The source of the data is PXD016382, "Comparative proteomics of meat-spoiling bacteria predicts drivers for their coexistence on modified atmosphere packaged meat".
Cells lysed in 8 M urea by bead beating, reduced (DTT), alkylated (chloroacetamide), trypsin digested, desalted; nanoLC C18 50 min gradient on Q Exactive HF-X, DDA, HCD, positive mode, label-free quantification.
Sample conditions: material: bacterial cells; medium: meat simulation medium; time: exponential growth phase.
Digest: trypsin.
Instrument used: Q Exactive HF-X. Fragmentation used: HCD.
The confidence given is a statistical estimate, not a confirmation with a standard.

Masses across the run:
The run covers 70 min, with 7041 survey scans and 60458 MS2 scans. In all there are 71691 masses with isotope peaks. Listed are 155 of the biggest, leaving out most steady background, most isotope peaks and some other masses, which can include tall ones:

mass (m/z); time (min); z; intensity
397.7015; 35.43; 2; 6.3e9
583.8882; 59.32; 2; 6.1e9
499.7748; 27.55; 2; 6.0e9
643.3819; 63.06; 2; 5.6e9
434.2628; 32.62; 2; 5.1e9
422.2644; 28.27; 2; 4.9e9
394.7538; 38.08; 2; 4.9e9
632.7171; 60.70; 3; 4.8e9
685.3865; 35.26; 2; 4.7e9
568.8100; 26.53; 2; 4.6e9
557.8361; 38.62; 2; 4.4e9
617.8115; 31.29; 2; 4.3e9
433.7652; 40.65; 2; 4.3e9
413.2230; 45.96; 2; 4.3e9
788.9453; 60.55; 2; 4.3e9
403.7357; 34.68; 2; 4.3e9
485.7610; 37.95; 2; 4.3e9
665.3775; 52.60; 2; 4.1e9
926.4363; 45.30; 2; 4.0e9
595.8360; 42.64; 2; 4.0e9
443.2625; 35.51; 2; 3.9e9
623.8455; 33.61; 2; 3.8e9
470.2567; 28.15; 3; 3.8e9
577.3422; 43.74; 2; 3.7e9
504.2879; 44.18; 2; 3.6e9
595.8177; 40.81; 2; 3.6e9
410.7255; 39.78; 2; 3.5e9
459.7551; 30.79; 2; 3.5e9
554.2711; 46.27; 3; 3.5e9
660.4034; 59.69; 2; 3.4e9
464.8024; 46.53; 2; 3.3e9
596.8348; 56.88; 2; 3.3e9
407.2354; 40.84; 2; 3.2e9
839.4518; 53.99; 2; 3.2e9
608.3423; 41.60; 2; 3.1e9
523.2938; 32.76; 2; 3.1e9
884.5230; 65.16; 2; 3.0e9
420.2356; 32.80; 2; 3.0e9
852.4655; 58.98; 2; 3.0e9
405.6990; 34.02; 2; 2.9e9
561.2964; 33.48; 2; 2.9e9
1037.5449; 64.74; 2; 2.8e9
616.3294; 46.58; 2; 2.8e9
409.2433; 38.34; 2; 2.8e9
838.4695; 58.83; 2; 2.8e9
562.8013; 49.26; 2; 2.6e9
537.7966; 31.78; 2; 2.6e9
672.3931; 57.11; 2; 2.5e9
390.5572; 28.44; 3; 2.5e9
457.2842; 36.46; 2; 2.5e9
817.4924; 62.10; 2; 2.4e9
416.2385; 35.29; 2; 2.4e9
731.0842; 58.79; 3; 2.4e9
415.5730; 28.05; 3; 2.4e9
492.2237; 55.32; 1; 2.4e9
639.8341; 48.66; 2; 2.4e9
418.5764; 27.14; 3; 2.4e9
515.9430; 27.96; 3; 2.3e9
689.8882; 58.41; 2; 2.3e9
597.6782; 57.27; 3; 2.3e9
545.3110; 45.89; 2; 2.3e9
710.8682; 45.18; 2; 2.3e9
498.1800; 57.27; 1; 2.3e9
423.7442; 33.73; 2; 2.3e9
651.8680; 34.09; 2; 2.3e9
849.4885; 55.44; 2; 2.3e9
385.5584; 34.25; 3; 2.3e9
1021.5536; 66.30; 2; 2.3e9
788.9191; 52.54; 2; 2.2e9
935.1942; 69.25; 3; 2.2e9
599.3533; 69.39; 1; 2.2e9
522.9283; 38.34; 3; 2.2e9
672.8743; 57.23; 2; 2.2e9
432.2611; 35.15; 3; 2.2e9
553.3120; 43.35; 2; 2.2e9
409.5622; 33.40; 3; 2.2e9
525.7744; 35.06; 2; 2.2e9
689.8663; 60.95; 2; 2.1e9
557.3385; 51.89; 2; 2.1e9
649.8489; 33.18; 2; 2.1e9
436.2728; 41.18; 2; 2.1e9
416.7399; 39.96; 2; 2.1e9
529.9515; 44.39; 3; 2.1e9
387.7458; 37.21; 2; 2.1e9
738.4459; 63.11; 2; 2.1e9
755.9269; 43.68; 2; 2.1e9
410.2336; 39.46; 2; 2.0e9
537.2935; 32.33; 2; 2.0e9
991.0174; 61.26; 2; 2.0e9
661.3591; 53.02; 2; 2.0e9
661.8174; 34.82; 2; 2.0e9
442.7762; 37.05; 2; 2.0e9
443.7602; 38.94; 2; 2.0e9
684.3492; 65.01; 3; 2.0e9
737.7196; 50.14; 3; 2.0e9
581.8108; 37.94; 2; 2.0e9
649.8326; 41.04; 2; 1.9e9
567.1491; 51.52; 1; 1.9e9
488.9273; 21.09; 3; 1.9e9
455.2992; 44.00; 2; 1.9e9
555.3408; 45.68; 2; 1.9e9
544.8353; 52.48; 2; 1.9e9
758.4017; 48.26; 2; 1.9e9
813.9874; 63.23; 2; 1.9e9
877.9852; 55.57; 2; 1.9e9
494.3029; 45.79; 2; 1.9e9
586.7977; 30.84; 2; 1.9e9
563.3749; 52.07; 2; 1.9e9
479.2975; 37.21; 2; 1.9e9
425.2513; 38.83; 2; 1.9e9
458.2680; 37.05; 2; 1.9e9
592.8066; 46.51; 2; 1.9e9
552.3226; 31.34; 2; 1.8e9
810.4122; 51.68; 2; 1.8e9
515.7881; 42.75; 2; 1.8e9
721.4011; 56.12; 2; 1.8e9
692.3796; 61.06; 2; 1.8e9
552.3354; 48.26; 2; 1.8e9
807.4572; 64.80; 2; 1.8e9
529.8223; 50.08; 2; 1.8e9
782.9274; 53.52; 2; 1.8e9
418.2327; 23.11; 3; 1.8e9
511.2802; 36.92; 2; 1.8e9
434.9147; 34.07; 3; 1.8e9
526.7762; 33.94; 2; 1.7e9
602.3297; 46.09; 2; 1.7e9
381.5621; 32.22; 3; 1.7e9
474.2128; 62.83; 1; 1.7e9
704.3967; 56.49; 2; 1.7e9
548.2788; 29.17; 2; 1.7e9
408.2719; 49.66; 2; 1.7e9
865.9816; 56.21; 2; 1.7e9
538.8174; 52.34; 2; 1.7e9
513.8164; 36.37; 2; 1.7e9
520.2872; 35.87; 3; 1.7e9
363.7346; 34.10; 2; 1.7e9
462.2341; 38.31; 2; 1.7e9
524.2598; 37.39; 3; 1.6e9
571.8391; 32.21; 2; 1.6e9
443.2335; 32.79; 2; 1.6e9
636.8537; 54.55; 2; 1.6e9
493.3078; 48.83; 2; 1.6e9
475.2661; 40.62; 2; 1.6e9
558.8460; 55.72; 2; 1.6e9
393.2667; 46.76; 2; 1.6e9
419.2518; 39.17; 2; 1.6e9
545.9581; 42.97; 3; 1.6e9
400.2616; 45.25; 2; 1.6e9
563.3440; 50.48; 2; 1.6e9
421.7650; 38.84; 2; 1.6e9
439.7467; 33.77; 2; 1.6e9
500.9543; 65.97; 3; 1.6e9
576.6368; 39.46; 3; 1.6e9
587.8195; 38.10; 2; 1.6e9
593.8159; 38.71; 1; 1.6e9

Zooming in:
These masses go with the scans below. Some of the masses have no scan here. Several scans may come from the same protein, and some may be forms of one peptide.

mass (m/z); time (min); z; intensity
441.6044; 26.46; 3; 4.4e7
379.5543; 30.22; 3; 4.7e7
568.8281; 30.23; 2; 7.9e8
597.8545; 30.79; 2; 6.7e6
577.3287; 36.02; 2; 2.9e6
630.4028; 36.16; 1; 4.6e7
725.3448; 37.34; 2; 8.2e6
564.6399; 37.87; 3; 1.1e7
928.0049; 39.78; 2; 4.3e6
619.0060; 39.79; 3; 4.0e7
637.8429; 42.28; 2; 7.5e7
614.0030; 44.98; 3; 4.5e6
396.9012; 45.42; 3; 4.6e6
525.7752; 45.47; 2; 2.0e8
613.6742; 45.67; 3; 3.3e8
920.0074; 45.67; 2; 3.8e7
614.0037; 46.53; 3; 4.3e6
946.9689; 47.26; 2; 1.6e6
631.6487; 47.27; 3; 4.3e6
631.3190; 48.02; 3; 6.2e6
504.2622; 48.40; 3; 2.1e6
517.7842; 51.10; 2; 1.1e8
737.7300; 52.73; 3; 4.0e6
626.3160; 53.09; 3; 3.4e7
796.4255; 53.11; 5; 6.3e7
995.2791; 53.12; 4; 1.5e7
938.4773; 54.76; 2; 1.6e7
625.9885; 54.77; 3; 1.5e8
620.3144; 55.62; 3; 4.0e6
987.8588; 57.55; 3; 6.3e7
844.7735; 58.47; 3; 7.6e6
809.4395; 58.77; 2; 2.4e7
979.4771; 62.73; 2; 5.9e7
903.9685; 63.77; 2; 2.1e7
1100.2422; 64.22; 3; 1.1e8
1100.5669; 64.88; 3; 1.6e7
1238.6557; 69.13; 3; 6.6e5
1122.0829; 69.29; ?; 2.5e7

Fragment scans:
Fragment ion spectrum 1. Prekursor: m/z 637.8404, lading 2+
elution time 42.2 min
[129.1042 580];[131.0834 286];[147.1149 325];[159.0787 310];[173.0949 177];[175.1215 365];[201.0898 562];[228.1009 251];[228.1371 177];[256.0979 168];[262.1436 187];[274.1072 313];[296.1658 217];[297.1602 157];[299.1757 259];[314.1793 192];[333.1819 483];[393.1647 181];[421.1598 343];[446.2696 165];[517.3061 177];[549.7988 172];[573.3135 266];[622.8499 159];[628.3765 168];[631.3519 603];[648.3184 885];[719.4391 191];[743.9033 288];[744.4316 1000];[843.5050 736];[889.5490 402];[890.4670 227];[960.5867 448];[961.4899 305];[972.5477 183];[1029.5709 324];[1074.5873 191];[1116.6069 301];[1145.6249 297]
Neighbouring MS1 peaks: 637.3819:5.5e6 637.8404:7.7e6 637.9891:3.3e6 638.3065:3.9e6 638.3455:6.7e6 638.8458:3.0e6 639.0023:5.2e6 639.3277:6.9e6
First choice: ASSGEVINAIADK
Match confidence: 99%
Runners-up: none
Protein: Transketolase (tkt, A0A1D2K664)
Ions assigned:
744.4316: y7
843.5050: y8
631.3519: y6
129.1042: y1-H2O
333.1819: y3
147.1149: y1
1029.5709: y10
274.1072: internal SGE
159.0787: b2
1116.6069: y11
131.0834: a2
299.1757: internal INA
228.1009: b3-H2O
262.1436: y2
972.5477: y9
228.1371: internal IN
517.3061: y5
549.7988: y11-H2O++
256.0979: internal SGE-H2O
446.2696: y4

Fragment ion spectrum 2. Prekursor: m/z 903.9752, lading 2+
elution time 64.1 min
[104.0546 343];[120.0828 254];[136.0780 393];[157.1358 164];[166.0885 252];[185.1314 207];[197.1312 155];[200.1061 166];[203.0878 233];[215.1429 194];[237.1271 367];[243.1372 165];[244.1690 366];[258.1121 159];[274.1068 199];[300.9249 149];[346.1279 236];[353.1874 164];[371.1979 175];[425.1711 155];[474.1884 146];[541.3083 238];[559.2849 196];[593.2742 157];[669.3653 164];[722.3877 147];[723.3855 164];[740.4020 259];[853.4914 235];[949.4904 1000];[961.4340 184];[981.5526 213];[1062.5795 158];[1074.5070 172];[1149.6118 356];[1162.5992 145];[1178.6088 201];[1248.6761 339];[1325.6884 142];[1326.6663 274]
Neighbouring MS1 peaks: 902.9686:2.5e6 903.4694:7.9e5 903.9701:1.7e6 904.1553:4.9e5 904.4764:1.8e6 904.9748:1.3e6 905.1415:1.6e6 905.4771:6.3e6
First choice: GTDVSVVSIPSFNLFD[Dehydrated]K
Match confidence: 20%
Runners-up: GTDVSVVSIPS[Dehydrated]FNLFDK - 10%; other - 70%
The peaks do not settle the modification site.
Protein: Transketolase (tkt, A0A1D2K664), if the peptide is right
Ions assigned under the best match:
949.4904: y8
1149.6118: y10
1248.6761: y11
120.0828: imm F
274.1068: b3
559.2849: b6
1062.5795: y9

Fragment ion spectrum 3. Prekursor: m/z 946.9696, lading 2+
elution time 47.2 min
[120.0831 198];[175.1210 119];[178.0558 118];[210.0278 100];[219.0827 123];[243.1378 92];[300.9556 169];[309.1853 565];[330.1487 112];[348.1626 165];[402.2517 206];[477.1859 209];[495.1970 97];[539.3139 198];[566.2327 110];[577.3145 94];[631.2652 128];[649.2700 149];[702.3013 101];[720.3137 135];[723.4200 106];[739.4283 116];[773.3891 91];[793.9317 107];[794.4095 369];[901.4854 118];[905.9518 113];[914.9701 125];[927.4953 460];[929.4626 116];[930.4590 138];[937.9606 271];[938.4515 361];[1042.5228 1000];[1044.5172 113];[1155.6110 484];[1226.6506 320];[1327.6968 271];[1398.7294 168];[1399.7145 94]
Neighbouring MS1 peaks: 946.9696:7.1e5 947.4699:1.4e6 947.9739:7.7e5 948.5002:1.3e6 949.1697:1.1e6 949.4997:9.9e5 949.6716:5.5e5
First choice: EFAM[Oxidation]ATALN[Deamidated]GMSLHGGLR
Match confidence: 99%
Runners-up: none
Protein: Transketolase (tkt, A0A1D2K664)
Ions assigned:
1042.5228: y10
1155.6110: y11
927.4953: y9
938.4515: precursor-NH3++
1226.6506: y12
937.9606: precursor-H2O++
1327.6968: y13
477.1859: b4-H2O
402.2517: y4
120.0831: imm F
539.3139: y5
1398.7294: y14
348.1626: b3
649.2700: b6-H2O
720.3137: b7-H2O
914.9701: precursor-CH4SO++
219.0827: internal AM[Oxidation]
175.1210: y1
739.4283: y7
330.1487: b3-H2O
566.2327: b5
495.1970: b4
773.3891: y15++

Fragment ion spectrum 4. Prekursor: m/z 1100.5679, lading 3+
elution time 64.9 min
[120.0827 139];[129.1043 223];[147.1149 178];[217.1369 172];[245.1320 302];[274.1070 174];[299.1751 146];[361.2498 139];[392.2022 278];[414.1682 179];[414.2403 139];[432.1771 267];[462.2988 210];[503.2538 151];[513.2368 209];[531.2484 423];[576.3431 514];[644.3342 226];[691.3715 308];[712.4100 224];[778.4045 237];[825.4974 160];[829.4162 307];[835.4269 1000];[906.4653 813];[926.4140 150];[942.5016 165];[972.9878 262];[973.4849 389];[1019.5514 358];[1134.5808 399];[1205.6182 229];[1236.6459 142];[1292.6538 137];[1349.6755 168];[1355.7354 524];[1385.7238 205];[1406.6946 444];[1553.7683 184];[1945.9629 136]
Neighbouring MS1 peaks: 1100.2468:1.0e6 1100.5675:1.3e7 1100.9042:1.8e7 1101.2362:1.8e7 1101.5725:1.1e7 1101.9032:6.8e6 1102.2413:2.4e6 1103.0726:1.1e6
First choice: ASSGEVINAIADKVPFFFGGSADLAGSN[Deamidated]NTTIK
Match confidence: 90%
Runners-up: ASSGEVINAIADKVPFFFGGSADLAGSNN[Deamidated]TTIK - 5%
The peaks do not settle the modification site.
Protein: Transketolase (tkt, A0A1D2K664)
Ions assigned under the best match:
835.4269: y8
906.4653: y9
1355.7354: b14
576.3431: y5
1406.6946: y15
531.2484: b6
1134.5808: y11
973.4849: y19++ isotope
1019.5514: y10
691.3715: y6
829.4162: b9
245.1320: internal PF
392.2022: internal PFF
432.1771: b5
972.9878: y19++
778.4045: y7
1205.6182: y12
644.3342: b7
129.1043: y1-H2O
462.2988: y4
513.2368: b6-H2O
1553.7683: y16
414.1682: b5-H2O
147.1149: y1
274.1070: internal SGE
217.1369: internal PF-CO
1349.6755: y14
942.5016: b10
503.2538: a6
299.1751: internal INA
120.0827: imm F
414.2403: internal ADKV
361.2498: y3
1292.6538: y13

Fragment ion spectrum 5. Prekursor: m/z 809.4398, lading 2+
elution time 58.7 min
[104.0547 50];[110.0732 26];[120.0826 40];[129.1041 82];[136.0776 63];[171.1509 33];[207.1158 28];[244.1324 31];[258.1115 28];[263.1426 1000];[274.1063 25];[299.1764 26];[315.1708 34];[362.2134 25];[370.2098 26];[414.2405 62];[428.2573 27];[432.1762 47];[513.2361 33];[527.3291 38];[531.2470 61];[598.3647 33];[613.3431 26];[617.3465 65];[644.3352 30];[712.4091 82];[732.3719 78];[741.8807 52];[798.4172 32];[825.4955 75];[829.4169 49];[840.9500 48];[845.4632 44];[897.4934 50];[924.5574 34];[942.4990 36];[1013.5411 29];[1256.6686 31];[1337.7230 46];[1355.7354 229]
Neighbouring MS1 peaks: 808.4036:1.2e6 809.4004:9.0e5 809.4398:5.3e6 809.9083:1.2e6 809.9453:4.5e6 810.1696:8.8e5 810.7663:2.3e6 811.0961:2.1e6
Relative to scan 4, the neutral mass is about 1681.82 Da lighter. The peaks in common include that scan's b5, b6, b7, b9, b10 and b14.
First choice: ASSGEVINAIADKVPF
Match confidence: 99%
Runners-up: none
Protein: Transketolase (tkt, A0A1D2K664)
Ions assigned:
263.1426: y2
1355.7354: b14
414.2405: internal ADKV
531.2470: b6
829.4169: b9
432.1762: b5
1337.7230: b14-H2O
120.0826: imm F
942.4990: b10
315.1708: internal ADK
513.2361: b6-H2O
1256.6686: b13
244.1324: internal DK
644.3352: b7
1013.5411: b11
428.2573: internal IADK
299.1764: internal INA
362.2134: y3
274.1063: internal SGE

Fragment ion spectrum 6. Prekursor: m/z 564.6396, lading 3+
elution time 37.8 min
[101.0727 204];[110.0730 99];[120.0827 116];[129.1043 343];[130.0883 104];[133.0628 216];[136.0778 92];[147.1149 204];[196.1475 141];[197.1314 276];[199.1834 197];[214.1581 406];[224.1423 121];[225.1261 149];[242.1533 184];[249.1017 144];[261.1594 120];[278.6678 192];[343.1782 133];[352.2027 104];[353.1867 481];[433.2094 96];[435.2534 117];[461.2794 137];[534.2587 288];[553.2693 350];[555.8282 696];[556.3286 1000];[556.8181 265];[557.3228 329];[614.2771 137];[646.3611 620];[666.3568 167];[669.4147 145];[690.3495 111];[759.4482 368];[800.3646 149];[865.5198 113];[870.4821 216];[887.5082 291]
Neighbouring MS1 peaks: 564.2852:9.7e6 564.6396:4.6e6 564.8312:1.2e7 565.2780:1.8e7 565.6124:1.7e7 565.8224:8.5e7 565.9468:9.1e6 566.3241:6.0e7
First choice: no reliable match

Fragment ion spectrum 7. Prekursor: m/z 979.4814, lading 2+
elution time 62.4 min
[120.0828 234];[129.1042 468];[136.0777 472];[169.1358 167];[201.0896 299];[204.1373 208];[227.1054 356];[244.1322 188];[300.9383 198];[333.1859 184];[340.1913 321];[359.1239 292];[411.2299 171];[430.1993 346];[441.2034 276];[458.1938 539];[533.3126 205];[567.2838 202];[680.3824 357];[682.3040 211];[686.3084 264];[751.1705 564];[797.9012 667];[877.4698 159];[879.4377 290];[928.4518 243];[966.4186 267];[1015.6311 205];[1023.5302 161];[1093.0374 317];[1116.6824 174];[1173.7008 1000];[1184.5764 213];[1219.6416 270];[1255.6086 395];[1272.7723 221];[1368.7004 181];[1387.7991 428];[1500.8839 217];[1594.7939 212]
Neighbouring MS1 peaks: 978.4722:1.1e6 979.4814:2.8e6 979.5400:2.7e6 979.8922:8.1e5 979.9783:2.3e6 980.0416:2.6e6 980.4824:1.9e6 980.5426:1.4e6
First choice: AEYPELAQQFVDSFEGK
Match confidence: 99%
Runners-up: none
Protein: Transketolase (tkt, A0A1D2K664)
Ions assigned:
797.9012: y14++
136.0777: imm Y
129.1042: y1-H2O
1255.6086: y11
340.1913: internal PEL
201.0896: b2
879.4377: y15++
928.4518: y8
120.0828: imm F
1184.5764: y10
1594.7939: y14
204.1373: y2
567.2838: y5
333.1859: y3
1368.7004: y12
411.2299: internal PELA
Likely interfering peptide: AGDDVIDVGTGSGVLSILAAK [z=2] - b4 359.1239, b5 458.1938, b7 686.3084, y11 1015.6311, y12 1116.6824, y13 1173.7008, y14 1272.7723, y15 1387.7991, y16 1500.8839

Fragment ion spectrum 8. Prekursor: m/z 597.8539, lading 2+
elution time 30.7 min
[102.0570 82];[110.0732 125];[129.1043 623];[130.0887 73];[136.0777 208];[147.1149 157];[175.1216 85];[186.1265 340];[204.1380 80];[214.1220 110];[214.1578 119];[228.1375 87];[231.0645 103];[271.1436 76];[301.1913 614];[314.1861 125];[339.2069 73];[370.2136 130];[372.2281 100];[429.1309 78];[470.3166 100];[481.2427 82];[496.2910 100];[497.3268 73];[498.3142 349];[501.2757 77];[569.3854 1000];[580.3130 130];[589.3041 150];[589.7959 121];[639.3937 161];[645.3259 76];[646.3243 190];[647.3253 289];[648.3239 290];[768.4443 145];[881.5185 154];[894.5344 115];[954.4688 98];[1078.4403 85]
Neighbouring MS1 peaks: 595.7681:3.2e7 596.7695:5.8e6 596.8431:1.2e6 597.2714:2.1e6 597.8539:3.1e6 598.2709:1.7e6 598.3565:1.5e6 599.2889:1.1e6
First choice: GKQIEGPLAPGK
Match confidence: 99%
Runners-up: none
Protein: Orotate phosphoribosyltransferase (pyrE, A0A1D2LXV8)
Ions assigned:
129.1043: y1-H2O
301.1913: y3
186.1265: b2
639.3937: y7
147.1149: y1
881.5185: y9
768.4443: y8
314.1861: b3
894.5344: b9
372.2281: y4
496.2910: b10++
102.0570: imm E
204.1380: y2
130.0887: y1-NH3
339.2069: internal GPLA

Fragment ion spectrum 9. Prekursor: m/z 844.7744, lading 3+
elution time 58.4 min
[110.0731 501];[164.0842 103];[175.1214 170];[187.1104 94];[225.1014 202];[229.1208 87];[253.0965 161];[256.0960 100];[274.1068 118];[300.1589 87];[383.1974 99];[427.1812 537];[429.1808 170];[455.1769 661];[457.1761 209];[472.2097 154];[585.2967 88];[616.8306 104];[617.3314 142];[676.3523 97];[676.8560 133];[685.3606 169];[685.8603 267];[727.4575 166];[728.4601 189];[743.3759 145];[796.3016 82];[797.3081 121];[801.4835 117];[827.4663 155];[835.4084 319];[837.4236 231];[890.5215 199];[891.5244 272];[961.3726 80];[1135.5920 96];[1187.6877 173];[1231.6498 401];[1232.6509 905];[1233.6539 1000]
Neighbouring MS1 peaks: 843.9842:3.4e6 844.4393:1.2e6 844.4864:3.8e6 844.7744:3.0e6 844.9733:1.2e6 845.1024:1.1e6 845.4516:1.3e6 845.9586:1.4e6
First choice: GTDVSVVSIPSFNLFDKQSAEYK with an M+1 precursor
Match confidence: 30%
Runners-up: other - 70%
Protein: Transketolase (tkt, A0A1D2K664), if the peptide is right
Ions assigned:
837.4236: y14++
274.1068: b3
256.0960: b3-H2O

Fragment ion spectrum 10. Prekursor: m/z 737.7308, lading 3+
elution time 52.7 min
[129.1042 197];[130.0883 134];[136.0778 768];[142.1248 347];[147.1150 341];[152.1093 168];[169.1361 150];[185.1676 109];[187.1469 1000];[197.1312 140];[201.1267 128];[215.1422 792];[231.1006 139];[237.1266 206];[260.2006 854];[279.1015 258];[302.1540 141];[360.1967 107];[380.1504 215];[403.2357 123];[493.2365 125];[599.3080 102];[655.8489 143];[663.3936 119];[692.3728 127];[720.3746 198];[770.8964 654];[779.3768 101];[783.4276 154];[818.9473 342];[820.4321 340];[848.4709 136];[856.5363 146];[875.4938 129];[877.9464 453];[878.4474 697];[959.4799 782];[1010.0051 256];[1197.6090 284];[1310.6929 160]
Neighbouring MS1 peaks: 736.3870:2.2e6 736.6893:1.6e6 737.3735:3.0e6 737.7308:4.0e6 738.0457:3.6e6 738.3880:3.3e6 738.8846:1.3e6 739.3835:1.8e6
First choice: AAW[Dioxidation]TIALESQDHPTALVLSR
Match confidence: 35%
Runners-up: other - 65%
Protein: Transketolase (tkt, A0A1D2K664), if the peptide is right
Ions assigned:
818.9473: y15++
1010.0051: b19-H2O++
783.4276: y14++
856.5363: y8
875.4938: y16++

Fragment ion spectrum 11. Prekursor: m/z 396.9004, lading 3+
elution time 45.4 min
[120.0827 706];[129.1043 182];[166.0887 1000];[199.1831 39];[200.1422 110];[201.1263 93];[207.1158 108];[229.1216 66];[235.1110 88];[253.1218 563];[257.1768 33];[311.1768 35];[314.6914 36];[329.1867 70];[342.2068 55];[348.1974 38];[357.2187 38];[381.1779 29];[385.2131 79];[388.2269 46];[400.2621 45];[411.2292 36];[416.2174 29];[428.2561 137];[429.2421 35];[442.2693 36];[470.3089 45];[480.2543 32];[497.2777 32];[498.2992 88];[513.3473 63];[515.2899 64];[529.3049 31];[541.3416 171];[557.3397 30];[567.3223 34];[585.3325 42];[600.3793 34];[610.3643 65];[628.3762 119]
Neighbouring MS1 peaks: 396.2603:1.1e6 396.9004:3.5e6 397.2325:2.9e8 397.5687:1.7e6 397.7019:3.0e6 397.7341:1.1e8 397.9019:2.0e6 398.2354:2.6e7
First choice: unidentified

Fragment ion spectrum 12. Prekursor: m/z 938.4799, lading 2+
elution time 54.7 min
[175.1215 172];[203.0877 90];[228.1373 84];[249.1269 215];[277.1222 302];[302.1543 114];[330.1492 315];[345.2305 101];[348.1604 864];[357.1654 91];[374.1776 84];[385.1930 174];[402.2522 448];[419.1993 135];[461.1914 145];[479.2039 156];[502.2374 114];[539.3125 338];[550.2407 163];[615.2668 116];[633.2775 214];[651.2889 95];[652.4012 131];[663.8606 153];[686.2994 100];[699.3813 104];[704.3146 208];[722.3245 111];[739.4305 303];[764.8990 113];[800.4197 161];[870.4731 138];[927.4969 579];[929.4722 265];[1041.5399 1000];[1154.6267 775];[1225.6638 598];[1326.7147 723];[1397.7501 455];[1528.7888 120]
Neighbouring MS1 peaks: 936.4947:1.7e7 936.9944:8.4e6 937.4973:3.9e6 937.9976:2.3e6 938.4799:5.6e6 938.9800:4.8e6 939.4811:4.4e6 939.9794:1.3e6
Compared with scan 3, this peptide measures about 16.98 Da lighter. Shared peaks include scan 3's b3, y1, y4, y5, y7 and y9. Moved by the same mass, divided by the ion's charge: scan 3's y15++ to 764.8990.
First choice: EFAMATALNGMSLHGGLR
Match confidence: 99%
Runners-up: none
Protein: Transketolase (tkt, A0A1D2K664)
Ions assigned:
1041.5399: y10
348.1604: b3
1154.6267: y11
1326.7147: y13
1225.6638: y12
927.4969: y9
1397.7501: y14
402.2522: y4
539.3125: y5
330.1492: b3-H2O
739.4305: y7
277.1222: b2
929.4722: precursor-H2O++
249.1269: a2
633.2775: b6-H2O
704.3146: b7-H2O
175.1215: y1
550.2407: b5
800.4197: y16++
479.2039: b4
663.8606: y13++
461.1914: b4-H2O
870.4731: y8
652.4012: y6
1528.7888: y15
764.8990: y15++
722.3245: b7
699.3813: y14++
345.2305: y3
651.2889: b6
203.0877: internal AM
228.1373: internal LN

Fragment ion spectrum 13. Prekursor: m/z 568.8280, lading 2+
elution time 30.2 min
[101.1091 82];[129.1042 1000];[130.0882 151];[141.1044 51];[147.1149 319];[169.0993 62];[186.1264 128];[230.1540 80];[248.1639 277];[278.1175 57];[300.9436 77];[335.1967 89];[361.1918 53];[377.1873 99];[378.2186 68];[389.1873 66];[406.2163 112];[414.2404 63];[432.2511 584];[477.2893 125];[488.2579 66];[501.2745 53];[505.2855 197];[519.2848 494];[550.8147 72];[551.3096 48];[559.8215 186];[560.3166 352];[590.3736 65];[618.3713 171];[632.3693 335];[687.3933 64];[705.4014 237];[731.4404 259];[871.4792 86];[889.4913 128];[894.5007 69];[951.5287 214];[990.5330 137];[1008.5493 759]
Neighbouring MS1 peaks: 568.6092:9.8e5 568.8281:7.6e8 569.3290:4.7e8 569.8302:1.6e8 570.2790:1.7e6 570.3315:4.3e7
First choice: KGGYVISPSTK
Match confidence: 99%
Runners-up: none
Protein: Transketolase (tkt, A0A1D2K664)
Ions assigned:
129.1042: y1-H2O
1008.5493: y10
432.2511: y4
519.2848: y5
560.3166: precursor-NH3++
632.3693: y6
147.1149: y1
248.1639: y2
731.4404: y7
705.4014: b7
951.5287: y9
505.2855: b5
559.8215: precursor-H2O++
618.3713: b6
130.0882: y1-NH3
990.5330: b10
186.1264: b2
889.4913: b9
477.2893: a5
406.2163: b4
377.1873: internal GGYV
335.1967: y3
871.4792: b9-H2O
101.1091: a1
230.1540: y2-H2O
894.5007: y8
378.2186: a4
488.2579: b5-NH3
389.1873: b4-NH3
590.3736: a6
687.3933: b7-H2O
414.2404: y4-H2O
169.0993: b2-NH3
278.1175: internal GGY
501.2745: y5-H2O

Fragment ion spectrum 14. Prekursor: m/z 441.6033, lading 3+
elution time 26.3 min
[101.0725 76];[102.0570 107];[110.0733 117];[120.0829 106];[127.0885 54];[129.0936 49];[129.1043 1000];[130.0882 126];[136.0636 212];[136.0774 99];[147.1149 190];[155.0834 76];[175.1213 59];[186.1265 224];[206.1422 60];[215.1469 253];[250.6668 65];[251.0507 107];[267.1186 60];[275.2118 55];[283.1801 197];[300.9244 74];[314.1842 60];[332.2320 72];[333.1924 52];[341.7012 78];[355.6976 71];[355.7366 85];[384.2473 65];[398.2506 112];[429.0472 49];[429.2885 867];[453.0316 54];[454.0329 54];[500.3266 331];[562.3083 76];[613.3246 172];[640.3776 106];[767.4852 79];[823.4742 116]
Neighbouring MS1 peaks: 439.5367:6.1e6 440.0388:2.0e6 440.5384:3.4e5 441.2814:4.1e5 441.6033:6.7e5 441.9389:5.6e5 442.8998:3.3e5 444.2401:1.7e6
Relative to scan 8, the neutral mass is about 128.09 Da heavier. Shared peaks include scan 8's b2, b3 and y1. Moved by the same mass: that scan's y2 to 332.2320 (y3 here), y3 to 429.2885 (y4 here), y4 to 500.3266 (y5 here), y7 to 767.4852 (y8 here).
First choice: GKQIEGPLAPGKK
Match confidence: 99%
Runners-up: none
Protein: Orotate phosphoribosyltransferase (pyrE, A0A1D2LXV8)
Ions assigned:
129.1043: y1-H2O
429.2885: y4
500.3266: y5
215.1469: y4++
186.1265: b2
283.1801: internal PGK
147.1149: y1
130.0882: y1-NH3
823.4742: b8
102.0570: imm E
355.7366: y7++
767.4852: y8
155.0834: internal GP
101.0725: imm Q
332.2320: y3
355.6976: b7++
250.6668: y5++
384.2473: y8++
314.1842: b3
275.2118: y2
127.0885: internal GP-CO

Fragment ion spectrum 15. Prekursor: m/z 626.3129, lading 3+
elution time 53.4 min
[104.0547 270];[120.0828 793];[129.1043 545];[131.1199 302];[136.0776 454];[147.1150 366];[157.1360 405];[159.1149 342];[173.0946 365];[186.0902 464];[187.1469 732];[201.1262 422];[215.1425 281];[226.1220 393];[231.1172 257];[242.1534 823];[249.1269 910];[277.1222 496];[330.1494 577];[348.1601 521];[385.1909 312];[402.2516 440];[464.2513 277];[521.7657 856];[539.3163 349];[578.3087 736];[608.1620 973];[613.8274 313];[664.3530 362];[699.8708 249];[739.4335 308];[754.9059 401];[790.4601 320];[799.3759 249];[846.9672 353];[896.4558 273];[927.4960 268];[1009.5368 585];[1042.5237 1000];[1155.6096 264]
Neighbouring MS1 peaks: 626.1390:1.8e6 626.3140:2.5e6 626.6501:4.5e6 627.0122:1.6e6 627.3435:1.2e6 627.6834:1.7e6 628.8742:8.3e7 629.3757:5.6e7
Compared with scan 12, the neutral mass is about 0.97 Da heavier. The peaks in common include that scan's b2, b3, y4, y5, y7 and y9. Shifted by that mass, divided by the ion's charge: scan 12's y10 to 1042.5237, y11 to 1155.6096, y13++ to 664.3530, y14++ to 699.8708.
First choice: EFAMATALN[Deamidated]GMSLHGGLR
Match confidence: 99%
Runners-up: none
Protein: Transketolase (tkt, A0A1D2K664)
Ions assigned:
1042.5237: y10
249.1269: a2
521.7657: y10++
120.0828: imm F
578.3087: y11++
330.1494: b3-H2O
348.1601: b3
277.1222: b2
402.2516: y4
201.1262: internal SL
173.0946: internal AT
664.3530: y13++
539.3163: y5
613.8274: y12++
739.4335: y7
464.2513: y9++
104.0547: imm M
927.4960: y9
1155.6096: y11
699.8708: y14++

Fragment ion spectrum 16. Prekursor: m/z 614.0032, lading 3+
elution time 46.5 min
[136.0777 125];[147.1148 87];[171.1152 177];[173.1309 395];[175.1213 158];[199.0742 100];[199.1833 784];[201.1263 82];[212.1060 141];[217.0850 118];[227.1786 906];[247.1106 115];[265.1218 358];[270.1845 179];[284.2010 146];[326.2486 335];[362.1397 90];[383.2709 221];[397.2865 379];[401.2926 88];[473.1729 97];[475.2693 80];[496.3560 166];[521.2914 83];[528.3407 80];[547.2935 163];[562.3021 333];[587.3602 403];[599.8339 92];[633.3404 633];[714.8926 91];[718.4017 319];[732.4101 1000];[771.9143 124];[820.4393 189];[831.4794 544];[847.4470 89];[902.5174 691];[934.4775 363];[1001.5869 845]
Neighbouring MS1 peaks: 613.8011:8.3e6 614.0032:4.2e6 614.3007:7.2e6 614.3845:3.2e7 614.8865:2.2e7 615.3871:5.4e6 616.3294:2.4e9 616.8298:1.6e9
First choice: SIPNMVVIRPADGN[Deamidated]EVK
Match confidence: 55%
Runners-up: other - 45%
Protein: Transketolase (tkt, A0A1D2K664), if the peptide is right
Ions assigned:
173.1309: a2
820.4393: y15++
270.1845: a3
547.2935: y15+++
771.9143: y14++
599.8339: y11++
714.8926: y13++
847.4470: b16++
147.1148: y1
201.1263: b2

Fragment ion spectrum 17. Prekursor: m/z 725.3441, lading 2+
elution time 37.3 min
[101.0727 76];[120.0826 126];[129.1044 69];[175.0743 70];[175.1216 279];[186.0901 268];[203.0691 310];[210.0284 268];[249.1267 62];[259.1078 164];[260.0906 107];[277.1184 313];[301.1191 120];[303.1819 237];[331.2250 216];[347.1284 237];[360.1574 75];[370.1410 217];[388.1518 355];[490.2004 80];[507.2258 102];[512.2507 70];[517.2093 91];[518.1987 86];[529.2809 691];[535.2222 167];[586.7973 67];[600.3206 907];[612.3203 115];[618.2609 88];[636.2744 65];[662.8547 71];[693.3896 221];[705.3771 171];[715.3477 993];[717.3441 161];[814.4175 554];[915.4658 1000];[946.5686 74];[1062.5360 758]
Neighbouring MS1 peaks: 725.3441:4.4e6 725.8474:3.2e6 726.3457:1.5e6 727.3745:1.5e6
First choice: SDGQFTVDAPEQR
Match confidence: 99%
Runners-up: none
Protein: Transketolase (tkt, A0A1D2K664)
Ions assigned:
915.4658: y8
715.3477: y6
600.3206: y5
1062.5360: y9
529.2809: y4
814.4175: y7
388.1518: b4
203.0691: b2
175.1216: y1
186.0901: internal GQ
303.1819: y2
370.1410: b4-H2O
535.2222: b5
120.0826: imm F
301.1191: internal DGQ
260.0906: b3
507.2258: a5
517.2093: b5-H2O
618.2609: b6-H2O
518.1987: b5-NH3
101.0727: imm Q
360.1574: a4
512.2507: y4-NH3
175.0743: a2
586.7973: y10-H2O++
636.2744: b6
249.1267: internal FT

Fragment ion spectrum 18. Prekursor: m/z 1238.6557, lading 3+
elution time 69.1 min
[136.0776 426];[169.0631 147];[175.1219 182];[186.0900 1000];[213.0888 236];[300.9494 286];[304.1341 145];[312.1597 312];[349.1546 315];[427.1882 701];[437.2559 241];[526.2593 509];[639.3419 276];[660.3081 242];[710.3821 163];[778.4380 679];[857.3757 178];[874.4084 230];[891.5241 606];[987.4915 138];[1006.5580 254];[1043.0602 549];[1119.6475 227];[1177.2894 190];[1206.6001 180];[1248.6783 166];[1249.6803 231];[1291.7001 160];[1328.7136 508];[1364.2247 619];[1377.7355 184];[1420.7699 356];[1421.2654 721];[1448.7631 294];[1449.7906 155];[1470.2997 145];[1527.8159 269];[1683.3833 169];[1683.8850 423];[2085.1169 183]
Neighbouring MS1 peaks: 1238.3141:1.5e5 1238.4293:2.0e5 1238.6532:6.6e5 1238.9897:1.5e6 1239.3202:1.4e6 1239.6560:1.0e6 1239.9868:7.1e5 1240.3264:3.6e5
First choice: ANYPDVDVIAGTATAGIPHAAFIAEELDLPMIYVR
Match confidence: 99%
Runners-up: none
Protein: Orotate phosphoribosyltransferase (pyrE, A0A1D2LXV8)
Ions assigned:
186.0900: b2
1421.2654: y27++ isotope
427.1882: internal PDVD
778.4380: y6
1364.2247: y26++
891.5241: y7
1043.0602: y18++
526.2593: internal PDVDV
1328.7136: y25++
136.0776: imm Y
1683.8850: y32++ isotope
1420.7699: y27++
349.1546: b3
312.1597: internal PDV
1448.7631: y12
639.3419: internal PDVDVI
1527.8159: y29++
1006.5580: y8
660.3081: b6
437.2559: y3
213.0888: internal PD
1249.6803: y23++
874.4084: b8
1119.6475: y9
1377.7355: y11
2085.1169: y18
175.1219: y1
857.3757: b8-NH3
1683.3833: y32++
1248.6783: y10
1291.7001: y24-NH3++
169.0631: b2-NH3
1470.2997: y28++
987.4915: b9

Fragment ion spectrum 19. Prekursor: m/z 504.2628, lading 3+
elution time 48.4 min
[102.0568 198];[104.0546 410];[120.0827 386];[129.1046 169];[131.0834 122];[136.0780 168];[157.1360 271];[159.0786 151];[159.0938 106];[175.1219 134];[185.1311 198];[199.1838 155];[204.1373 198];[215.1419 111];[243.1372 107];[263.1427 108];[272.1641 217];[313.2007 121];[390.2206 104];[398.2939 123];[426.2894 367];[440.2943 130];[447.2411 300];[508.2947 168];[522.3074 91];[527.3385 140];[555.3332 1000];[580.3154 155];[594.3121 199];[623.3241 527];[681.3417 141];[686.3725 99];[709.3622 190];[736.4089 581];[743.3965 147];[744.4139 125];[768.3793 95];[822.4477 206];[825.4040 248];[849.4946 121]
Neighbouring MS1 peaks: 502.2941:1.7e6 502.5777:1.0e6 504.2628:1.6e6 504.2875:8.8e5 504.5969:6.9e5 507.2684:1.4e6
First choice: RVGIEMGSSFGWGK
Match confidence: 99%
Runners-up: none
Protein: Transketolase (tkt, A0A1D2K664)
Ions assigned:
555.3332: b5
104.0546: imm M
120.0827: imm F
426.2894: b4
447.2411: y4
825.4040: y8
594.3121: y5
102.0568: imm E
204.1373: y2
129.1046: y1-H2O
743.3965: b7
681.3417: y6
527.3385: a5
398.2939: a4
313.2007: b3
215.1419: internal IE-CO
243.1372: internal IE
159.0938: imm W
390.2206: y3
686.3725: b6
768.3793: y7

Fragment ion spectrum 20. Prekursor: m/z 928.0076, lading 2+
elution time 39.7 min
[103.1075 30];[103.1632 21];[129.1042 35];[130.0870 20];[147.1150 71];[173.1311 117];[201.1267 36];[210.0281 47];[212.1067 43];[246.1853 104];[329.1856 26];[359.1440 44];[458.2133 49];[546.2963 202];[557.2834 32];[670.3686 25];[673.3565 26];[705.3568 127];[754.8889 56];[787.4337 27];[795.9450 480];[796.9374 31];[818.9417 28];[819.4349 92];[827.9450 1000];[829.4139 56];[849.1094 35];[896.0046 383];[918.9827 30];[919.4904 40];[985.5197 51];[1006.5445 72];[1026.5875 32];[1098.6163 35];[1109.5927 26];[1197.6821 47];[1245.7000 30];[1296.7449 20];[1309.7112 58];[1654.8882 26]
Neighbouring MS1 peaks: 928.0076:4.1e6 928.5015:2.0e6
First choice: SIPNM[Oxidation]VVIRPADGNEVK
Match confidence: 99%
Runners-up: none
Protein: Transketolase (tkt, A0A1D2K664)
Ions assigned:
827.9450: y15++
795.9450: y15-CH4SO++
896.0046: precursor-CH4SO++
546.2963: y5
173.1311: a2
246.1853: y2
819.4349: y15-NH3++
147.1150: y1
1309.7112: b12
829.4139: y8
985.5197: y9
458.2133: internal PNM[Oxidation]V
1197.6821: y11
359.1440: internal PNM[Oxidation]
212.1067: internal PN
919.4904: precursor-NH3++
201.1267: b2
1098.6163: y10
129.1042: y1-H2O
1026.5875: b9
557.2834: internal PNM[Oxidation]VV
818.9417: y15-H2O++
1654.8882: y15
670.3686: internal PNM[Oxidation]VVI
1296.7449: y12
130.0870: y1-NH3

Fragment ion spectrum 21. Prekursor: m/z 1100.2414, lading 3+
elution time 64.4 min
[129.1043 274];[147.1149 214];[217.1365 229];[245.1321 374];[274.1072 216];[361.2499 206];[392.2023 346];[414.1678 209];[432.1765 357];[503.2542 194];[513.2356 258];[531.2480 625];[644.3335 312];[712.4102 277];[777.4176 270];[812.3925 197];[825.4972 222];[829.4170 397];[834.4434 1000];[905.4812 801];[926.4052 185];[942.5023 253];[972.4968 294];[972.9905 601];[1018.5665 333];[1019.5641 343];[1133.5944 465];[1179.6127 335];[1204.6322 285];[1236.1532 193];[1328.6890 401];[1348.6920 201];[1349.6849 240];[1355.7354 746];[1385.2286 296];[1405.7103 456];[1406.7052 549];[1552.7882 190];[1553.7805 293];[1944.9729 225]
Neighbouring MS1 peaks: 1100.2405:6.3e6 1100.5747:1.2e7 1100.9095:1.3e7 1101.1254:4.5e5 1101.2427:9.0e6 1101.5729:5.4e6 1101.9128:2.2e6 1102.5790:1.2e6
Compared with scan 4, this peptide measures about 0.98 Da lighter. Recurring here: that scan's b5, b6, b7, b9, b10, b14, y1 and y3. Moved by the same mass: scan 4's y7 to 777.4176, y8 to 834.4434, y9 to 905.4812, y10 to 1018.5665, y11 to 1133.5944.
First choice: ASSGEVINAIADKVPFFFGGSADLAGSNNTTIK
Match confidence: 99%
Runners-up: none
Protein: Transketolase (tkt, A0A1D2K664)
Ions assigned:
834.4434: y8
905.4812: y9
1355.7354: b14
531.2480: b6
972.9905: y19++ isotope
1406.7052: y15 isotope
1133.5944: y11
1405.7103: y15
829.4170: b9
245.1321: internal PF
432.1765: b5
392.2023: internal PFF
1019.5641: y10 isotope
1018.5665: y10
644.3335: b7
972.4968: y19++
1553.7805: y16 isotope
1204.6322: y12
129.1043: y1-H2O
777.4176: y7
513.2356: b6-H2O
942.5023: b10
1349.6849: y14 isotope
217.1365: internal PF-CO
274.1072: internal SGE
147.1149: y1
414.1678: b5-H2O
361.2499: y3
1348.6920: y14
812.3925: b9-NH3
503.2542: a6
1552.7882: y16

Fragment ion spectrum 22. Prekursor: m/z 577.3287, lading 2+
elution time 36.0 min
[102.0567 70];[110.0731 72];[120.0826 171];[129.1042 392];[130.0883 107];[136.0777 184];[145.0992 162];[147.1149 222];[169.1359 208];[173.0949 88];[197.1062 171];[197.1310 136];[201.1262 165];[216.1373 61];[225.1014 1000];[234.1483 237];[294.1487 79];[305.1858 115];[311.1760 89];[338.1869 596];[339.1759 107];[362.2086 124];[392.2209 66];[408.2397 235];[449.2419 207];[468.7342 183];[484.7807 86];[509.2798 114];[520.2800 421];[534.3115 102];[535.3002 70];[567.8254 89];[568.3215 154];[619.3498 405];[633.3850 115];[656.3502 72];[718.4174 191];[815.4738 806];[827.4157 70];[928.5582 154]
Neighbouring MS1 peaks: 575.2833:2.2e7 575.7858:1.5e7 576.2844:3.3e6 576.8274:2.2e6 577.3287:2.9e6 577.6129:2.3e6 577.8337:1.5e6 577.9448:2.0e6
First choice: [Gln->pyro-Glu]-QNLPVVAGSASK
Match confidence: 90%
Runners-up: none
Protein: Transketolase (tkt, A0A1D2K664)
Ions assigned:
815.4738: y9
520.2800: y6
619.3498: y7
129.1042: y1-H2O
234.1483: y2
408.2397: y9++
147.1149: y1
169.1359: internal PV-CO
449.2419: y5
718.4174: y8
568.3215: precursor-H2O++
928.5582: y10
197.1310: internal PV
305.1858: y3
130.0883: y1-NH3
311.1760: a3
535.3002: b5
392.2209: y4
216.1373: y2-H2O
Likely interfering peptide: TAEKEESEGNFFGGTK [z=3] - b2 173.0949, y4 362.2086, y5 509.2798, y6 656.3502, y8 827.4157

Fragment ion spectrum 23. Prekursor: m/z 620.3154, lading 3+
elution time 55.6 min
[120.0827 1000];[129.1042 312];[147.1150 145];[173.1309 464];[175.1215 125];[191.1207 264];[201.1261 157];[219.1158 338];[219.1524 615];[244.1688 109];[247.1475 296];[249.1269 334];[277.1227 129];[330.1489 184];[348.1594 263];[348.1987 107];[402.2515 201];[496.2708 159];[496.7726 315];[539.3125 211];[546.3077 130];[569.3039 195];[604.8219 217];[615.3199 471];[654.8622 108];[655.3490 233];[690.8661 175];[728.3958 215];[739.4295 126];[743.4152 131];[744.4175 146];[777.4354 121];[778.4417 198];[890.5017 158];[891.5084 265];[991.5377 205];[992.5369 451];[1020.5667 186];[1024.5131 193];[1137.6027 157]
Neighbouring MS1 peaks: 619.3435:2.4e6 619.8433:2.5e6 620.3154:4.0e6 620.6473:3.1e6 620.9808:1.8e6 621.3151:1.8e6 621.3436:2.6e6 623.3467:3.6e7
Relative to scan 12, the neutral mass is about 17.02 Da lighter. Recurring here: that scan's b2, b3, y1, y4, y5 and y7. Moved by the same mass, divided by the ion's charge: that scan's y10 to 1024.5131, y11 to 1137.6027, y13++ to 655.3490, y14++ to 690.8661.
First choice: EFAMATALN[Ammonia-loss]GMSLHGGLR
Match confidence: 70%
Runners-up: other - 30%
Protein: Transketolase (tkt, A0A1D2K664), if the peptide is right
Ions assigned:
120.0827: imm F
249.1269: a2
348.1594: b3
655.3490: y13++
604.8219: y12++
539.3125: y5
402.2515: y4
569.3039: y11++
1024.5131: y10
330.1489: b3-H2O
690.8661: y14++
1137.6027: y11
277.1227: b2
739.4295: y7
175.1215: y1

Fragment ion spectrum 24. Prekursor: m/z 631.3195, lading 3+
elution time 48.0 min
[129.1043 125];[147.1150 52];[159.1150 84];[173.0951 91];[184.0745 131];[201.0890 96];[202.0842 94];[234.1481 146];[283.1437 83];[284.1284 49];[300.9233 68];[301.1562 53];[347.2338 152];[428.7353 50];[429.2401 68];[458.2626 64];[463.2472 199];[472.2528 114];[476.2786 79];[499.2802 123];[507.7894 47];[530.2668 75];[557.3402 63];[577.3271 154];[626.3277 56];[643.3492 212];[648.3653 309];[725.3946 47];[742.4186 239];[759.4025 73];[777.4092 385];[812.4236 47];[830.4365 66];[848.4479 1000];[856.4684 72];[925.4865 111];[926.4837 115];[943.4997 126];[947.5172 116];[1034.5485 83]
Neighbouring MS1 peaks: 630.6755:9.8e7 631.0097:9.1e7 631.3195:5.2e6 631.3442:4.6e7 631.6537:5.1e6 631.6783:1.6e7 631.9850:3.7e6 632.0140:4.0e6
First choice: EFAMATALNGM[Oxidation]SLHGGLR
Match confidence: 30%
Runners-up: EFAM[Oxidation]ATALNGMSLHGGLR - 25%; WLSPENFDNEGKQLSK - 10%; other - 35%
Protein: Transketolase (tkt, A0A1D2K664), if the peptide is right
Ions assigned under the best match: none made

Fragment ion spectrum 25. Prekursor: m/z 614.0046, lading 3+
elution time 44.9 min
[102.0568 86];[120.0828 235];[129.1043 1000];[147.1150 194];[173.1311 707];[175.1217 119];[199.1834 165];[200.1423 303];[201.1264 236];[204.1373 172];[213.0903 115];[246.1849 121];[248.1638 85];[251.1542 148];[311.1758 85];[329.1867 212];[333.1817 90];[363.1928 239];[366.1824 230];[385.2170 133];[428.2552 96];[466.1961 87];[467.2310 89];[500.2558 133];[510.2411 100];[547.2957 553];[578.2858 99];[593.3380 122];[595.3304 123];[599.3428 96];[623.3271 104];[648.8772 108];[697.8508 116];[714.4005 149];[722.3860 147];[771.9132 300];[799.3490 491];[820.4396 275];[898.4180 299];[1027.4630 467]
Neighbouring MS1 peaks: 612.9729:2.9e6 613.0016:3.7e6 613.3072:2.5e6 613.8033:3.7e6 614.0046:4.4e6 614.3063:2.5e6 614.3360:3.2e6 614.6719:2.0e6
Against scan 20, this peptide measures about 15.01 Da lighter. The peaks in common include scan 20's b2, y1 and y2. Moved by the same mass, divided by the ion's charge: that scan's y15++ to 820.4396.
First choice: SIPN[Deamidated]MVVIRPADGNEVK
Match confidence: 90%
Runners-up: none
Protein: Transketolase (tkt, A0A1D2K664)
Ions assigned:
129.1043: y1-H2O
173.1311: a2
547.2957: y15+++
771.9132: y14++
820.4396: y15++
201.1264: b2
147.1150: y1
714.4005: y13++
246.1849: y2
648.8772: y12++
599.3428: y11++
102.0568: imm E

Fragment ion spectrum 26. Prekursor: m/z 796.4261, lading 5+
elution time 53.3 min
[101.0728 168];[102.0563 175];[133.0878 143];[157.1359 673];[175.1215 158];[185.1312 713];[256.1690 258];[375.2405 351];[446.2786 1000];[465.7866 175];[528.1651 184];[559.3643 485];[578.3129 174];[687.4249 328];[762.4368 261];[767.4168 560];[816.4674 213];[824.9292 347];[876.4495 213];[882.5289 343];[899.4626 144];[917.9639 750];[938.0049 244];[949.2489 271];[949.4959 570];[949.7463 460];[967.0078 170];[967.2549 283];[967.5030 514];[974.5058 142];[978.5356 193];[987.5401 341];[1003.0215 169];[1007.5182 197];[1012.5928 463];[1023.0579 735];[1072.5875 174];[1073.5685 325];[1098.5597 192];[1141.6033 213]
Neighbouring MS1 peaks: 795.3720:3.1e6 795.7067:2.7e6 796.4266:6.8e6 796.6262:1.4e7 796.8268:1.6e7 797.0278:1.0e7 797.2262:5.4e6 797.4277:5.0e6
First choice: LAAIQHQPVTYVLTHDSVAVGEDGPTHEPVEQLASLR
Match confidence: 99%
Runners-up: none
Protein: Transketolase (tkt, A0A1D2K664)
Ions assigned:
446.2786: y4
917.9639: y17++
1023.0579: b19++
185.1312: b2
157.1359: a2
767.4168: y14++
967.5030: y18++
559.3643: y5
1012.5928: y9
375.2405: y3
824.9292: y15++
987.5401: b18++
687.4249: y6
762.4368: b7
256.1690: b3
938.0049: b17++
816.4674: y7
1007.5182: y28+++
978.5356: b18-H2O++
102.0563: imm E
1072.5875: b20++
1003.0215: y19++
101.0728: imm Q
175.1215: y1

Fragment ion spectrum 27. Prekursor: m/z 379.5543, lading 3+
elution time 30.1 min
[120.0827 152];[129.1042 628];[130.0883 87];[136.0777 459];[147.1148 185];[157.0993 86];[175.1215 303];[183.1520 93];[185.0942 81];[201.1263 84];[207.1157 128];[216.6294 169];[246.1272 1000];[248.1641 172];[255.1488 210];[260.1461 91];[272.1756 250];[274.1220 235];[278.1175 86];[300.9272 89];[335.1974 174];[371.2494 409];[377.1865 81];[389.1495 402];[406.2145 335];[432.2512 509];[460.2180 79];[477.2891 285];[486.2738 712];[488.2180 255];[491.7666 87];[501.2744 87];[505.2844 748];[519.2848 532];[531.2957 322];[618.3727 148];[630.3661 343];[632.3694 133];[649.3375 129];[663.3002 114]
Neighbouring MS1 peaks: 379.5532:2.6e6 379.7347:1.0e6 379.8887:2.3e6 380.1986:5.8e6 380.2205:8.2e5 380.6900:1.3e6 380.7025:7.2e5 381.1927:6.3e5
Same neutral mass as scan 13, at another charge and at about the same time. The peaks in common include that scan's b5, b6, y1, y2, y3, y4, y5 and y6.
First choice: KGGYVISPSTK
Match confidence: 99%
Runners-up: none
Protein: Transketolase (tkt, A0A1D2K664)
Ions assigned:
505.2844: b5
129.1042: y1-H2O
519.2848: y5
432.2512: y4
136.0777: imm Y
406.2145: b4
477.2891: a5
147.1148: y1
335.1974: y3
248.1641: y2
216.6294: y4++
618.3727: b6
632.3694: y6
260.1461: y5++
501.2744: y5-H2O
130.0883: y1-NH3
278.1175: internal GGY
377.1865: internal GGYV

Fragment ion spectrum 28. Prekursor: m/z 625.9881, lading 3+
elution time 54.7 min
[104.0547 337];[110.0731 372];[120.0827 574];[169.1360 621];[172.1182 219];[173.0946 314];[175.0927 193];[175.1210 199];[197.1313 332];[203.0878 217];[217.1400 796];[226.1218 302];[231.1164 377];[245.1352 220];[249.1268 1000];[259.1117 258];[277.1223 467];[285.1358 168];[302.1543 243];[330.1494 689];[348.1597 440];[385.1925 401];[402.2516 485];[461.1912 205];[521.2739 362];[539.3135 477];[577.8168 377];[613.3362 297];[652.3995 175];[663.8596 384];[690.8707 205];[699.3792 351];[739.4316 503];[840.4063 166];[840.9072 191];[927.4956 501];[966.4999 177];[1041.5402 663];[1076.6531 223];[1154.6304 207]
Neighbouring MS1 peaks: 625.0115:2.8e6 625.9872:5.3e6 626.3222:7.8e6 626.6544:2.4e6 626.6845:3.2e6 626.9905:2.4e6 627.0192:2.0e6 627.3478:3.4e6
Same neutral mass as scan 12, at another charge and at about the same time. Recurring here: scan 12's y5, y6, y7, y9, y10, y11, y13++ and y14++.
First choice: EFAMATALNGMSLHGGLR
Match confidence: 99%
Runners-up: none
Protein: Transketolase (tkt, A0A1D2K664)
Ions assigned:
249.1268: a2
330.1494: b3-H2O
1041.5402: y10
120.0827: imm F
739.4316: y7
927.4956: y9
402.2516: y4
539.3135: y5
277.1223: b2
348.1597: b3
663.8596: y13++
577.8168: y11++
110.0731: imm H
521.2739: y10++
699.3792: y14++
104.0547: imm M
173.0946: internal AT
613.3362: y12++
259.1117: b2-H2O
203.0878: internal AM
1154.6304: y11
461.1912: b4-H2O
690.8707: y14-NH3++
175.1210: y1
175.0927: internal AM-CO
652.3995: y6

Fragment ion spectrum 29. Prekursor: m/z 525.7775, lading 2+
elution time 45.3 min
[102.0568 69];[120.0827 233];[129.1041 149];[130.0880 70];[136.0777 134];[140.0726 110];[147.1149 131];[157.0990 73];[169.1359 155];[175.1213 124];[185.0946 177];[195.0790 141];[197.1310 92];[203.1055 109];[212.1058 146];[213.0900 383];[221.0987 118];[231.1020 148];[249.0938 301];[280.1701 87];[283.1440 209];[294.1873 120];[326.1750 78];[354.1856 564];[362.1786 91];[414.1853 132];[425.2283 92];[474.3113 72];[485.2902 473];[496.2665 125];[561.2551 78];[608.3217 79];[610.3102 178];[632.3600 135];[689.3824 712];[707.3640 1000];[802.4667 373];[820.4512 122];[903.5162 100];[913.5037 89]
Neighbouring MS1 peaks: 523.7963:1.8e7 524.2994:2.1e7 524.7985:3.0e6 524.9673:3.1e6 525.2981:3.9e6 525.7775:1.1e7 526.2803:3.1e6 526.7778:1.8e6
First choice: M[Oxidation]TLGFPNVR
Match confidence: 90%
Runners-up: none
Protein: Orotate phosphoribosyltransferase (pyrE, A0A1D2LXV8)
Ions assigned:
689.3824: y6
485.2902: y4
802.4667: y7
249.0938: b2
120.0827: imm F
185.0946: b2-CH4SO
632.3600: y5
175.1213: y1
221.0987: a2
903.5162: y8
362.1786: b3
Likely interfering peptide: ETLPNAMFK [z=2] - y1 147.1149, b2 231.1020, y2 294.1873, y3 425.2283, y4 496.2665, y5 610.3102, y6 707.3640, y7 820.4512

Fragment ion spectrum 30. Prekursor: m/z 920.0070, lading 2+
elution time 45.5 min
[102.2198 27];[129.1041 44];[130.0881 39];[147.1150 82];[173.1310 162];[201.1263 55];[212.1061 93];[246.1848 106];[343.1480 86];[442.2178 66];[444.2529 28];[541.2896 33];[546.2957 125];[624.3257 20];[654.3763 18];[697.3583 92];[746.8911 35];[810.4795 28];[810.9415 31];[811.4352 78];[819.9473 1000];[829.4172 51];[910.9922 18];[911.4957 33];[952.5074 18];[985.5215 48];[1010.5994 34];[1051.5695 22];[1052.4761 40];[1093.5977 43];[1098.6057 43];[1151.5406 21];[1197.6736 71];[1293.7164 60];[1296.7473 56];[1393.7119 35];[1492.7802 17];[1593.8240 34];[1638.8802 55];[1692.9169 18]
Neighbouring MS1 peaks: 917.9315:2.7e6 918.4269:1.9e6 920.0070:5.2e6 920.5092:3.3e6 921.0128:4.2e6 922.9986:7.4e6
Relative to scan 25, the neutral mass is about 0.99 Da lighter. Shared peaks include that scan's b2, y1 and y2. Moved by the same mass, divided by the ion's charge: scan 25's y15++ to 819.9473.
First choice: SIPNMVVIRPADGNEVK
Match confidence: 99%
Runners-up: none
Protein: Transketolase (tkt, A0A1D2K664)
Ions assigned:
819.9473: y15++
173.1310: a2
546.2957: y5
246.1848: y2
212.1061: internal PN
343.1480: internal PNM
147.1150: y1
811.4352: y15-NH3++
1197.6736: y11
442.2178: internal PNMV
1293.7164: b12
1296.7473: y12
201.1263: b2
1638.8802: y15
829.4172: y8
985.5215: y9
129.1041: y1-H2O
1098.6057: y10
130.0881: y1-NH3
1593.8240: b15
1010.5994: b9
911.4957: precursor-NH3++
541.2896: y10-NH3++
810.9415: y15-H2O++
624.3257: b6-H2O
654.3763: internal PNMVVI

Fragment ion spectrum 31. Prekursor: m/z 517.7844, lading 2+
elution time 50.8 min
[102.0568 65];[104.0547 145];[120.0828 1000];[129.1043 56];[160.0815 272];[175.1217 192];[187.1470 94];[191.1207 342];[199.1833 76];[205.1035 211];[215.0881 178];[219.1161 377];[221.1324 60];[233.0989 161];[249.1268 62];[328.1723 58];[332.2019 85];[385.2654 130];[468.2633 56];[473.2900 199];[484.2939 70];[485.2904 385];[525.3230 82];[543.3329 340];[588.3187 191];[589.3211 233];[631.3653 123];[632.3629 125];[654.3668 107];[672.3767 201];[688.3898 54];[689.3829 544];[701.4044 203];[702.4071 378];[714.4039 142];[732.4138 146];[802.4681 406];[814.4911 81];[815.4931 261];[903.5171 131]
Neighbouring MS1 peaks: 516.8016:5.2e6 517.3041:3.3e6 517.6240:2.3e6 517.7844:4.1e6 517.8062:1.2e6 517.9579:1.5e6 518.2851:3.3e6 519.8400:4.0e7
Compared with scan 29, this peptide measures about 15.99 Da lighter. Shared peaks include that scan's y1, y4, y5, y6, y7 and y8.
First choice: MTLGFPNVR
Match confidence: 99%
Runners-up: none
Protein: Orotate phosphoribosyltransferase (pyrE, A0A1D2LXV8)
Ions assigned:
120.0828: imm F
689.3829: y6
802.4681: y7
485.2904: y4
205.1035: a2
175.1217: y1
215.0881: b2-H2O
233.0989: b2
104.0547: imm M
903.5171: y8
632.3629: y5
328.1723: b3-H2O
468.2633: y4-NH3
Likely interfering peptide: AFILDGIQR [z=2] - b2 219.1161, b3 332.2019, y4 473.2900, y5 588.3187, y6 701.4044, y7 814.4911

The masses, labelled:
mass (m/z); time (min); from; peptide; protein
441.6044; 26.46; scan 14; GKQIEGPLAPGKK; pyrE
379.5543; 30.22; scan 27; KGGYVISPSTK; tkt
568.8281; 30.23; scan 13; KGGYVISPSTK; tkt
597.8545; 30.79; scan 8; GKQIEGPLAPGK; pyrE
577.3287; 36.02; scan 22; [Gln->pyro-Glu]-QNLPVVAGSASK; tkt
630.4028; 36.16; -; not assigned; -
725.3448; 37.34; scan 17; SDGQFTVDAPEQR; tkt
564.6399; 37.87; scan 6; not assigned; -
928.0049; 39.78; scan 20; SIPNM[Oxidation]VVIRPADGNEVK; tkt
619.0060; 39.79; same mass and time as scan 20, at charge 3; SIPNM[Oxidation]VVIRPADGNEVK; tkt
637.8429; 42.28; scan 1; ASSGEVINAIADK; tkt
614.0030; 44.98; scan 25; SIPN[Deamidated]MVVIRPADGNEVK; tkt
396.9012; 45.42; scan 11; not assigned; -
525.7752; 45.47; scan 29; M[Oxidation]TLGFPNVR; pyrE
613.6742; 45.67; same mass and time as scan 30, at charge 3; SIPNMVVIRPADGNEVK; tkt
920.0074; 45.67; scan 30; SIPNMVVIRPADGNEVK; tkt
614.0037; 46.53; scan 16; SIPNMVVIRPADGN[Deamidated]EVK (uncertain); tkt, if the peptide is right
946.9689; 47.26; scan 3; EFAM[Oxidation]ATALN[Deamidated]GMSLHGGLR; tkt
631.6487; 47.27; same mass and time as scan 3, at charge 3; EFAM[Oxidation]ATALN[Deamidated]GMSLHGGLR; tkt
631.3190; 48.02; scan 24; EFAMATALNGM[Oxidation]SLHGGLR (only a guess); tkt, if the peptide is right
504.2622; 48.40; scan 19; RVGIEMGSSFGWGK; tkt
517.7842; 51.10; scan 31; MTLGFPNVR; pyrE
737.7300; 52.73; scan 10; AAW[Dioxidation]TIALESQDHPTALVLSR (only a guess); tkt, if the peptide is right
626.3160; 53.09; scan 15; EFAMATALN[Deamidated]GMSLHGGLR; tkt
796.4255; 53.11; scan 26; LAAIQHQPVTYVLTHDSVAVGEDGPTHEPVEQLASLR; tkt
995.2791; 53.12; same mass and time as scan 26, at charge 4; LAAIQHQPVTYVLTHDSVAVGEDGPTHEPVEQLASLR; tkt
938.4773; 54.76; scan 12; EFAMATALNGMSLHGGLR; tkt
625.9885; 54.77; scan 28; EFAMATALNGMSLHGGLR; tkt
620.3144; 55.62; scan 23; EFAMATALN[Ammonia-loss]GMSLHGGLR (uncertain); tkt, if the peptide is right
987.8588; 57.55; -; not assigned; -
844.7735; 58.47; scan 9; GTDVSVVSIPSFNLFDKQSAEYK with an M+1 precursor (only a guess); tkt, if the peptide is right
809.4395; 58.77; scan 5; ASSGEVINAIADKVPF; tkt
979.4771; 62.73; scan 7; AEYPELAQQFVDSFEGK; tkt
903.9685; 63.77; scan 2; GTDVSVVSIPSFNLFD[Dehydrated]K (only a guess); tkt, if the peptide is right
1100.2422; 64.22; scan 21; ASSGEVINAIADKVPFFFGGSADLAGSNNTTIK; tkt
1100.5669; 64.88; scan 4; ASSGEVINAIADKVPFFFGGSADLAGSN[Deamidated]NTTIK (site uncertain); tkt
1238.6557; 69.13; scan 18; ANYPDVDVIAGTATAGIPHAAFIAEELDLPMIYVR; pyrE
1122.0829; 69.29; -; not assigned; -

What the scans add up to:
- Scans 1, 3, 4, 5, 7, 12, 13, 15, 17, 19, 20, 21, 22, 25, 26, 27, 28 and 30: 11 peptides of Transketolase (tkt, A0A1D2K664). These scans cover residues 319-335, 357-402, 410-427, 446-499, 520-531, 538-548 and 609-622 of its 663 residues. Scans 2, 9, 10, 16, 23 and 24 may belong here too.
- Scans 8, 14, 18, 29 and 31: 4 peptides of Orotate phosphoribosyltransferase (pyrE, A0A1D2LXV8). These scans cover residues 41-49, 62-96 and 105-117 of its 209 residues.